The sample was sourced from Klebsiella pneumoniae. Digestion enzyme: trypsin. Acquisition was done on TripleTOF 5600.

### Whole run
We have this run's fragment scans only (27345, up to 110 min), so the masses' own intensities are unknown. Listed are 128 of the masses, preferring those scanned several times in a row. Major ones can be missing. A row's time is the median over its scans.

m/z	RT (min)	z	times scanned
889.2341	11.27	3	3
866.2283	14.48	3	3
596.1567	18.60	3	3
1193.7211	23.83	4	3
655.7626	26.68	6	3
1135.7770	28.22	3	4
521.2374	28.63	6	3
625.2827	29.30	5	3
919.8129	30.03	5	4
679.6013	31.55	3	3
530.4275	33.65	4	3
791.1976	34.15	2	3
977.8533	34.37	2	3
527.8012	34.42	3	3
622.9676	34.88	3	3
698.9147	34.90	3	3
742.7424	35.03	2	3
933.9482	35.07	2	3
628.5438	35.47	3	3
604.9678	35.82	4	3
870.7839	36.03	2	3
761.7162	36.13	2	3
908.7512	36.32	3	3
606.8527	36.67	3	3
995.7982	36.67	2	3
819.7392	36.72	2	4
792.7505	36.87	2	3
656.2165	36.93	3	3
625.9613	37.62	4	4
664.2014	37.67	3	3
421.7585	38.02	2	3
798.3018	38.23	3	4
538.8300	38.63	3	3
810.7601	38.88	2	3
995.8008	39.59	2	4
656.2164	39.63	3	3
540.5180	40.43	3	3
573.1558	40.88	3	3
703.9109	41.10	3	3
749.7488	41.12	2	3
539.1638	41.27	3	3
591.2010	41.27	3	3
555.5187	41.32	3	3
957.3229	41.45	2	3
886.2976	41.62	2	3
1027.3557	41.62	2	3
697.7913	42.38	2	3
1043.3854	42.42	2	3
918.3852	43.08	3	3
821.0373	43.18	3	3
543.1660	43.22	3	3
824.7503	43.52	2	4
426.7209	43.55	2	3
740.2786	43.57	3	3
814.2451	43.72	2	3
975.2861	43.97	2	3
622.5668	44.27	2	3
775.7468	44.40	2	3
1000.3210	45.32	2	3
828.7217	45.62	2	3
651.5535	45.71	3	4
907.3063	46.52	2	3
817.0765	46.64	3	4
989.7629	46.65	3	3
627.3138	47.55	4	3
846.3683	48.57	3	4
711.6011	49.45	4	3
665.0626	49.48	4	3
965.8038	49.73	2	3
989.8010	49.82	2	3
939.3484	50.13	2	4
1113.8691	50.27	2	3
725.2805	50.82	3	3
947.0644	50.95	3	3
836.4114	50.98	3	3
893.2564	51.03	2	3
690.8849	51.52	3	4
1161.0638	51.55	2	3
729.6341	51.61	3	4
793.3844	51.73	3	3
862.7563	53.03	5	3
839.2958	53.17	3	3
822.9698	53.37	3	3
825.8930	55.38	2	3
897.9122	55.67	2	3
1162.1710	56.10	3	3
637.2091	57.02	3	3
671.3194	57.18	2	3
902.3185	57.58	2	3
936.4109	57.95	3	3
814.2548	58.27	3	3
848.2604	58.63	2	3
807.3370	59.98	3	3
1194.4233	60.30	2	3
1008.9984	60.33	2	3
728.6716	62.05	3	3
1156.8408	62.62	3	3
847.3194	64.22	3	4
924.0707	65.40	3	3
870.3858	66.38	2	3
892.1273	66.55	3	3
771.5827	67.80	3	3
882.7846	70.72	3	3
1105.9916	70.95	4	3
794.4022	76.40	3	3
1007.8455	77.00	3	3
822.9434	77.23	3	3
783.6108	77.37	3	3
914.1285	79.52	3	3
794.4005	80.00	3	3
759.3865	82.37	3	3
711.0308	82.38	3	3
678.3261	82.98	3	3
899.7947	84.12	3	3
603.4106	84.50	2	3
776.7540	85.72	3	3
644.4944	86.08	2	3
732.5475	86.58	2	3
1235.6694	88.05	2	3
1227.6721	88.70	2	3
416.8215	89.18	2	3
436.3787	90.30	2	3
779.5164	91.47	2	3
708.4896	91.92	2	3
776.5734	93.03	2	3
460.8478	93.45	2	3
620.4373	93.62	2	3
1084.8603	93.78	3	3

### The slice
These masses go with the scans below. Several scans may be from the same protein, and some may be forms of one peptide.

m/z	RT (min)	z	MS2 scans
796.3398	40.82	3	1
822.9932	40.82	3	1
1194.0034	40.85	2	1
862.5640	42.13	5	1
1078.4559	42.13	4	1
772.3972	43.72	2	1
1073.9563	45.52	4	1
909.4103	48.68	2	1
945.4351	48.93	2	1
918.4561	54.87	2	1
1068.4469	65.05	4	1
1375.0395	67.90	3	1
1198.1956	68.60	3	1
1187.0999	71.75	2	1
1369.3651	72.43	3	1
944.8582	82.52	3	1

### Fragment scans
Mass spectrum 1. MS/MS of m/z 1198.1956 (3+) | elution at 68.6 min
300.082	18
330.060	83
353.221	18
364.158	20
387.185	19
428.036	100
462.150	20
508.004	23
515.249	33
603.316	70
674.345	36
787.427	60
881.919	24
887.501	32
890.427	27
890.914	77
Proposed peptides: {"SGSDDPEMAEIAEEC(cam)KQEC(cam)YDLFVLAAQQEK picked at isotope +2": 0.60}
Source protein: Ribonucleoside-diphosphate reductase 1 subunit beta (ETF13_07230, A0A483N075), if the peptide is right
What each peak is:
603.316  y5
787.427  y7
674.345  y6
515.249  y4-NH3
462.150  b5
387.185  y3-NH3

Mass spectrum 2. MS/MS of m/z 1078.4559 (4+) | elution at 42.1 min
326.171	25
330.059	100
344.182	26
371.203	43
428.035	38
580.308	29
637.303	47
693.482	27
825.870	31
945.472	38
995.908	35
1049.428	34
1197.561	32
Proposed peptides: {"ELTVHHIDHDHSNNPEDGSNWEM(ox)LC(cam)LYC(cam)HDHEHSK picked at isotope +2": 0.30, "ELTVHHIDHDHSN(deam)NPEDGSNWEM(ox)LC(cam)LYC(cam)HDHEHSK picked at isotope +1": 0.15, "ELTVHHIDHDHSNN(deam)PEDGSNWEM(ox)LC(cam)LYC(cam)HDHEHSK picked at isotope +1": 0.10}
Deamidation and a 13C precursor both add about 1 Da.
Source protein: Putative HNH nuclease YajD (NCTC13465_02149, A0A2X3FCE6), if the peptide is right
What each peak is (top candidate):
637.303  y5
371.203  y3
945.472  b8
1049.428  y8
1197.561  b10
580.308  b5
344.182  b3
326.171  b3-H2O

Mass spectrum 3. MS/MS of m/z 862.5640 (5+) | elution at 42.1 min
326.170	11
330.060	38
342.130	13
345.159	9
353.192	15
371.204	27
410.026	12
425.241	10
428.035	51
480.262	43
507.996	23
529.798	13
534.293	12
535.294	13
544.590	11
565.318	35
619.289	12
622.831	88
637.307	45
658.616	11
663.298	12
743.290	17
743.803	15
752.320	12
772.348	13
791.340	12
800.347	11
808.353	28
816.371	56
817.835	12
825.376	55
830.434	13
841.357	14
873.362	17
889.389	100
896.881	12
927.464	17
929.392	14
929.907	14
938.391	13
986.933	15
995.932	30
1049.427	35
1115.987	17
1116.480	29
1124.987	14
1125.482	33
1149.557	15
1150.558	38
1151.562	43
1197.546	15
Proposed peptides: {"ELTVHHIDHDHSNNPEDGSNWEM(ox)LC(cam)LYC(cam)HDHEHSK": 0.90}
Source protein: Putative HNH nuclease YajD (NCTC13465_02149, A0A2X3FCE6)
What each peak is:
889.389  y7
816.371  b14-H2O++
825.376  b14++
637.307  y5
1049.427  y8
1125.482  b20++ isotope
995.932  b17++
1116.480  b20-NH3++
371.204  y3
873.362  y13++
927.464  b8-H2O
1115.987  b20-H2O++
743.290  y11++
1197.546  b10
986.933  b17-H2O++
353.192  y3-H2O
929.907  b16-NH3++
1124.987  b20++
342.130  internal PED
752.320  y6
619.289  y5-H2O
663.298  y10++
791.340  y12-NH3++
326.170  b3-H2O
425.241  b4-H2O

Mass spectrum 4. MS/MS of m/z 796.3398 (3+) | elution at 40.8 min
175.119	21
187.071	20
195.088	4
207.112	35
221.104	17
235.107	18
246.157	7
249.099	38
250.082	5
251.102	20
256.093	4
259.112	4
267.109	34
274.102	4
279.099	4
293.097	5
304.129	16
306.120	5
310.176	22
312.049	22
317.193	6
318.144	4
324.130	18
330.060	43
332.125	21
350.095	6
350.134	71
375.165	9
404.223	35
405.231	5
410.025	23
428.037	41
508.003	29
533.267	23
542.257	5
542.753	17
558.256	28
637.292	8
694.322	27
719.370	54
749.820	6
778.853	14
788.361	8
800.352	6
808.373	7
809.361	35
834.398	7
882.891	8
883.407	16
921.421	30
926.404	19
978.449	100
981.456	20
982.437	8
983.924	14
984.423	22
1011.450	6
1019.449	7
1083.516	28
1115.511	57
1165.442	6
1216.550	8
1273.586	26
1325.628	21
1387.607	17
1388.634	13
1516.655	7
Proposed peptides: {"ADYADSFTENGTHGSDSVESAAR": 0.99}
Source protein: Nucleoside diphosphate kinase (ndk, A6TCD7)
What each peak is:
978.449  y10
350.134  b3
1115.511  y11
719.370  y7
809.361  y16++
404.223  y4
207.112  internal YA-CO
921.421  y9
558.256  y11++
694.322  y14++
1273.586  y13
533.267  y5
984.423  y19++ isotope
175.119  y1
332.125  b3-H2O
187.071  b2
251.102  internal DY-CO
926.404  y18++
235.107  internal YA
1387.607  y14
983.924  y19++
1216.550  y12
637.292  y13++
882.891  y17++
834.398  y8
1019.449  y20++
1516.655  y15
246.157  y2
317.193  y3
800.352  y16-H2O++
749.820  y15-H2O++
274.102  internal ADS
279.099  internal DY
195.088  internal HG
256.093  internal ADS-H2O

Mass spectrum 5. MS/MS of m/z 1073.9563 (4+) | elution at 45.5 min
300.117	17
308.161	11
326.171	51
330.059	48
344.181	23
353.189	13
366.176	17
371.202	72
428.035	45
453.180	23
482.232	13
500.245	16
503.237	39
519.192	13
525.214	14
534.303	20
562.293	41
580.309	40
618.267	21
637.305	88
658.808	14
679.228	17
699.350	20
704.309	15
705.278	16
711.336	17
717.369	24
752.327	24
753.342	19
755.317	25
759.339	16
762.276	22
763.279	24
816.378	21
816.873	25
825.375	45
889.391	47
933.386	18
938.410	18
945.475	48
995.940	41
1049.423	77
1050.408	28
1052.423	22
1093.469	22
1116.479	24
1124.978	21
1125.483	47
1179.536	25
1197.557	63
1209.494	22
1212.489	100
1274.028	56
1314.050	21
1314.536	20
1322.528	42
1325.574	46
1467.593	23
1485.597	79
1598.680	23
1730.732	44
Compared with scan 3, the neutral mass is about 15.99 Da lighter. The peaks in common include scan 3's b14++, b17++, b20++, y3, y5, y6, y7 and y8.
Proposed peptides: {"ELTVHHIDHDHSNNPEDGSNWEMLC(cam)LYC(cam)HDHEHSK": 0.99}
Source protein: Putative HNH nuclease YajD (NCTC13465_02149, A0A2X3FCE6)
What each peak is:
1212.489  y9
637.305  y5
1485.597  y11
1049.423  y8
371.202  y3
1197.557  b10
1274.028  y20++
326.171  b3-H2O
945.475  b8
889.391  y7
1125.483  b20++ isotope
1325.574  y10
825.375  b14++
1322.528  y21++
995.940  b17++
562.293  b5-H2O
580.309  b5
503.237  internal HHID
816.873  b14-NH3++
1179.536  b10-H2O
752.327  y6
1116.479  b20-NH3++
717.369  b6
1598.680  y12
344.181  b3
1467.593  y11-H2O
1209.494  y19++
1124.978  b20++
816.378  b14-H2O++
699.350  b6-H2O
938.410  b16++
366.176  internal HID
711.336  b12++
759.339  b13-H2O++
500.245  y4
658.808  b11-H2O++
525.214  y8++
482.232  y4-H2O
353.189  y3-H2O
519.192  internal HDHE

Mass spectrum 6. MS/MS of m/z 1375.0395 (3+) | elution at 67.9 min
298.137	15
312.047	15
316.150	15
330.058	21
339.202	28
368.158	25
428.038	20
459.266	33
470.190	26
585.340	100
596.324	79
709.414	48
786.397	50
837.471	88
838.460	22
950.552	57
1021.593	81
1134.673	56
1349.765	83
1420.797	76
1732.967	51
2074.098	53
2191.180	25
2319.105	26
Proposed peptides: {"QAADTPEIQQLQQQVEQNPEDAQLASQLALQLHQVGR": 0.50, "QAADTPQIQQLQQQVEQNPEDAQLASQLALQLHQVGR picked at isotope +1": 0.35}
Another sequence also explains some of the peaks.
Source protein: Co-chaperone YbbN (Q6294_04075, A0AAW8A7T6), if the peptide is right
What each peak is (top candidate):
837.471  y7
1349.765  y12
1021.593  y9
596.324  y5
1420.797  y13
950.552  y8
1134.673  y10
2074.098  y19
1732.967  y16
709.414  y6
459.266  y4
470.190  b5-NH3
368.158  b4-H2O

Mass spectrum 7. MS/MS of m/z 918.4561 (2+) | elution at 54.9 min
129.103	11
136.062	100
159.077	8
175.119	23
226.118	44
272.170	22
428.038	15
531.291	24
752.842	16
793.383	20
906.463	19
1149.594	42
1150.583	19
Proposed peptides: {"FANPQEGSVIFDDQIR": 0.80, "FANPQQGSVIFDDQIR picked at isotope +1": 0.05}
Another sequence also explains some of the peaks.
Source protein: Glutamate--tRNA ligase (gltX, A6TC43) (or a close relative), if the peptide is right
What each peak is (top candidate):
1149.594  y10
531.291  y4
175.119  y1
793.383  y6
906.463  y7

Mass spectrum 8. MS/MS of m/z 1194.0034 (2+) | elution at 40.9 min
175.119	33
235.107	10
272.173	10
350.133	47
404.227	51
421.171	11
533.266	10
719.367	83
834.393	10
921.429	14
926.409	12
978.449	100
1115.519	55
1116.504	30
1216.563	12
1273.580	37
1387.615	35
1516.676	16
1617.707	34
Same neutral mass as scan 4, in a different charge state and at about the same time. The peaks in common include that scan's y9, y10, y11, y12, y13, y14, y15 and y18++.
Proposed peptides: {"ADYADSFTENGTHGSDSVESAAR": 0.99}
Source protein: Nucleoside diphosphate kinase (ndk, A6TCD7)
What each peak is:
978.449  y10
719.367  y7
1115.519  y11
404.227  y4
350.133  b3
1273.580  y13
1387.615  y14
1617.707  y16
175.119  y1
1516.676  y15
921.429  y9
1216.563  y12
926.409  y18++
421.171  b4
834.393  y8
533.266  y5
235.107  internal YA

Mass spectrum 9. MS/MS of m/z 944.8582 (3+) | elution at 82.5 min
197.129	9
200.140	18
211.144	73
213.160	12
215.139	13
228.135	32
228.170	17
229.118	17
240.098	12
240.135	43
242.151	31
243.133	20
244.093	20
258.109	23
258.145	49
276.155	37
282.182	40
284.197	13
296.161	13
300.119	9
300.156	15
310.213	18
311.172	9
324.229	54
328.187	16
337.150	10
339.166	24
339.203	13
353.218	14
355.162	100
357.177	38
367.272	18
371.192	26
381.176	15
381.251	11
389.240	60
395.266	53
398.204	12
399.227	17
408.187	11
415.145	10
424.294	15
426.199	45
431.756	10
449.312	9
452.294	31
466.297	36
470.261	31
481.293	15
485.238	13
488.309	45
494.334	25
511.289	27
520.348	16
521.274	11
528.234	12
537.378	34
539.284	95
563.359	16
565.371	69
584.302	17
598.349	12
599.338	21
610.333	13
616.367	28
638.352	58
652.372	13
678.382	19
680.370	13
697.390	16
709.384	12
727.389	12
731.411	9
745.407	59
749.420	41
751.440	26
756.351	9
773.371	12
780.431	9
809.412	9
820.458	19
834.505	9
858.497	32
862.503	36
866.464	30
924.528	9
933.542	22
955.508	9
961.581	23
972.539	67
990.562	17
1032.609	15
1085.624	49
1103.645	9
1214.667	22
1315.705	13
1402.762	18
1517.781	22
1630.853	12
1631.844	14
Proposed peptides: {"AVAPLLPAADALVLDSTELNIEQVIEK": 0.99}
Source protein: Cytidylate kinase (cmk, A0A331Y8A5)
What each peak is:
355.162  internal PAAD
539.284  internal PAADAL
565.371  b6
972.539  y8
389.240  y3
745.407  y6
324.229  internal PLL
395.266  internal APLL
1085.624  y9
258.145  y2-H2O
488.309  y4
426.199  internal PAADA
240.135  internal PAA
282.182  internal APL
357.177  internal ELN
276.155  y2
537.378  a6
858.497  y7
242.151  b3
470.261  internal ELNI
616.367  y5
371.192  internal IEQ
339.166  internal ELN-H2O
258.109  internal AAD
1517.781  y13
1214.667  y10
599.338  y5-NH3
990.562  b11
399.227  internal DALV
328.187  internal VLD
563.359  internal PLLPAA
300.156  internal DAL
1631.844  y14 isotope
353.218  internal LPAA
339.203  b4
1315.705  y11
284.197  internal ALV
485.238  internal NIEQ
1630.853  y14
598.349  y5-H2O
381.251  internal VAPL
955.508  y8-NH3
1103.645  b12

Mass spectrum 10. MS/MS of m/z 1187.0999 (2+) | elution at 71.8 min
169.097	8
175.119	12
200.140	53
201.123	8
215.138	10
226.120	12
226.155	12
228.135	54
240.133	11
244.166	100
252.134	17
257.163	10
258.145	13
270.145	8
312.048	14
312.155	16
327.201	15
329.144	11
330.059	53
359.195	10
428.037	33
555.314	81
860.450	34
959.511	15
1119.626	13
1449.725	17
Proposed peptides: {"NIVNDPATVFDDIVTNEQIQK": 0.90}
Source protein: Ribonucleoside-diphosphate reductase 1 subunit beta (ETF13_07230, A0A483N075)
What each peak is:
228.135  b2
200.140  a2
860.450  y7
1449.725  y12
252.134  internal PAT-H2O
327.201  b3
959.511  y8
258.145  y2-NH3
329.144  internal VND
257.163  y2-H2O
270.145  internal PAT

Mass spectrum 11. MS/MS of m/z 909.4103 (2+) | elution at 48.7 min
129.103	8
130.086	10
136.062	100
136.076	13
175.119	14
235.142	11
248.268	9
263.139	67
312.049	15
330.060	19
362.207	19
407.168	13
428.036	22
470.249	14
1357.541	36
Proposed peptides: {"YVVVPGWSDDDDSAHR": 0.90}
Source protein: Pyruvate formate-lyase-activating enzyme (pflA_2, A0A332SAP2)
What each peak is:
263.139  b2
1357.541  y12
362.207  b3
470.249  y4
175.119  y1
136.076  imm. Y
235.142  a2

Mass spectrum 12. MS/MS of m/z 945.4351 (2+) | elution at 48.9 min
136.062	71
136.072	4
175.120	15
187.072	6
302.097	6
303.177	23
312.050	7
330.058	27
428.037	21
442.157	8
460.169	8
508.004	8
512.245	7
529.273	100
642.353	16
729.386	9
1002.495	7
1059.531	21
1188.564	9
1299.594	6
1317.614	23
Proposed peptides: {"DGETGIEEGC(cam)LSIPEQR": 0.99}
Source protein: Peptide deformylase (def, A6TEU0)
What each peak is:
529.273  y4
1317.614  y11
303.177  y2
1059.531  y9
642.353  y5
175.120  y1
1188.564  y10
729.386  y6
442.157  b5-H2O
460.169  b5
512.245  y4-NH3
1002.495  y8
1299.594  y11-H2O
187.072  internal GE
302.097  b3

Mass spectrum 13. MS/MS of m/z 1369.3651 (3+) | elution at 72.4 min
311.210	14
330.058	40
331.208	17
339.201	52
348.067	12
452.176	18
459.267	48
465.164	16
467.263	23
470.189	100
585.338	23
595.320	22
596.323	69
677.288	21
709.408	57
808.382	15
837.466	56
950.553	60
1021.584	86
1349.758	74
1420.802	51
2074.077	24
Proposed peptides: {"(pyro)-QAADTPEIQQLQQQVEQNPEDAQLASQLALQLHQVGR": 0.90}
Source protein: Co-chaperone YbbN (Q6294_04075, A0AAW8A7T6)
What each peak is:
470.189  b5
1021.584  y9
1349.758  y12
596.323  y5
950.553  y8
709.408  y6
837.466  y7
1420.802  y13
459.267  y4
2074.077  y19
467.263  y8-NH3++
452.176  b5-H2O
331.208  y3

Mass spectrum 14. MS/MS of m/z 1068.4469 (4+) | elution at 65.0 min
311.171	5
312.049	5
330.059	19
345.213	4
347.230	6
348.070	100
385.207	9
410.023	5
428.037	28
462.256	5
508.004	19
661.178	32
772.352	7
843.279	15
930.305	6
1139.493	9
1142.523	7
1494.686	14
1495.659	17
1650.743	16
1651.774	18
Proposed peptides: not identified

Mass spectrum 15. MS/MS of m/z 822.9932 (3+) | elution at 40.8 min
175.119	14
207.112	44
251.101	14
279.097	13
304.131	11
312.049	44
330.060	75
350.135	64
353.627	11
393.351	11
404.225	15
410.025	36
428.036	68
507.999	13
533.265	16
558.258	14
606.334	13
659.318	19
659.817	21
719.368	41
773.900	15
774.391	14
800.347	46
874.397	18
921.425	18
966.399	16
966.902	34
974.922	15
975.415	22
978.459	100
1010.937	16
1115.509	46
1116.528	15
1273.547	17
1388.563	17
Against scan 4, this peptide measures about 79.96 Da heavier. The peaks in common include scan 4's b3, y1, y4, y5, y7, y9, y11 and y11++. Shifted by that mass, divided by the ion's charge: that scan's y18++ to 966.399.
Proposed peptides: {"ADYADSFT(ph)ENGTHGSDSVESAAR": 0.80, "ADYADS(ph)FTENGTHGSDSVESAAR": 0.10, "ADYADSFTENGT(ph)HGSDSVESAAR": 0.05}
These differ only in where the modification sits.
Source protein: Nucleoside diphosphate kinase (ndk, A6TCD7)
What each peak is (top candidate):
350.135  b3
1115.509  y11
800.347  y16-H3PO4++
719.368  y7
966.902  y18++ isotope
921.425  y9
966.399  y18++
533.265  y5
404.225  y4
974.922  y19-H3PO4++
558.258  y11++
251.101  internal DY-CO
175.119  y1
279.097  internal DY

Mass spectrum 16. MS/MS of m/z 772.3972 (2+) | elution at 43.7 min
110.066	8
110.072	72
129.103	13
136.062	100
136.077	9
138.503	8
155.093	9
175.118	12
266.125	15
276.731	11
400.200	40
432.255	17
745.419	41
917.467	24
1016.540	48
Proposed peptides: {"VYHQVGDLAEGLSR": 0.90}
Source protein: L-glyceraldehyde 3-phosphate reductase (gpr_1, A0A8D6SW41)
What each peak is:
110.072  imm. H
1016.540  y10
745.419  y7
400.200  b3
917.467  y9
432.255  y4
266.125  internal HQ
175.118  y1
136.077  imm. Y

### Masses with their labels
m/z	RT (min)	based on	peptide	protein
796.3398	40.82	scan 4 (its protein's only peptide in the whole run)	ADYADSFTENGTHGSDSVESAAR	ndk (rests on one peptide)
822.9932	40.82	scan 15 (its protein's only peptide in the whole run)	ADYADSFT(ph)ENGTHGSDSVESAAR (site uncertain)	ndk (rests on one peptide)
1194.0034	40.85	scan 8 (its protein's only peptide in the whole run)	ADYADSFTENGTHGSDSVESAAR	ndk (rests on one peptide)
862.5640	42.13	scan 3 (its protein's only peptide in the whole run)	ELTVHHIDHDHSNNPEDGSNWEM(ox)LC(cam)LYC(cam)HDHEHSK	Putative HNH nuclease YajD (A0A2X3FCE6) (rests on one peptide)
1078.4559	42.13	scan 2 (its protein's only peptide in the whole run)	ELTVHHIDHDHSNNPEDGSNWEM(ox)LC(cam)LYC(cam)HDHEHSK picked at isotope +2 (only a guess)	Putative HNH nuclease YajD (A0A2X3FCE6), if the peptide is right (rests on one peptide)
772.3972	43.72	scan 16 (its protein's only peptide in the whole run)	VYHQVGDLAEGLSR	L-glyceraldehyde 3-phosphate reductase (A0A8D6SW41) (rests on one peptide)
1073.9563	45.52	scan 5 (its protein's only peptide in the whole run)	ELTVHHIDHDHSNNPEDGSNWEMLC(cam)LYC(cam)HDHEHSK	Putative HNH nuclease YajD (A0A2X3FCE6) (rests on one peptide)
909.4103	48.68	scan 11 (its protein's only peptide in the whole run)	YVVVPGWSDDDDSAHR	Pyruvate formate-lyase-activating enzyme (A0A332SAP2) (rests on one peptide)
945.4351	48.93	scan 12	DGETGIEEGC(cam)LSIPEQR	def
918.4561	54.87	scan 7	FANPQEGSVIFDDQIR (uncertain)	gltX (or a close relative), if the peptide is right
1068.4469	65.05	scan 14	no label	-
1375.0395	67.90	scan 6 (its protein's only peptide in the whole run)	QAADTPEIQQLQQQVEQNPEDAQLASQLALQLHQVGR (uncertain)	Co-chaperone YbbN (A0AAW8A7T6), if the peptide is right (rests on one peptide)
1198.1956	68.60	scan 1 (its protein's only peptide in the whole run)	SGSDDPEMAEIAEEC(cam)KQEC(cam)YDLFVLAAQQEK picked at isotope +2 (uncertain)	Ribonucleoside-diphosphate reductase 1 subunit beta (A0A483N075), if the peptide is right (rests on one peptide)
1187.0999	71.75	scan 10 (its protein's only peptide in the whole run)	NIVNDPATVFDDIVTNEQIQK	Ribonucleoside-diphosphate reductase 1 subunit beta (A0A483N075) (rests on one peptide)
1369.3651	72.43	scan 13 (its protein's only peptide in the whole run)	(pyro)-QAADTPEIQQLQQQVEQNPEDAQLASQLALQLHQVGR	Co-chaperone YbbN (A0AAW8A7T6) (rests on one peptide)
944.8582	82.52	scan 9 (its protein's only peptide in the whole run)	AVAPLLPAADALVLDSTELNIEQVIEK	cmk (rests on one peptide)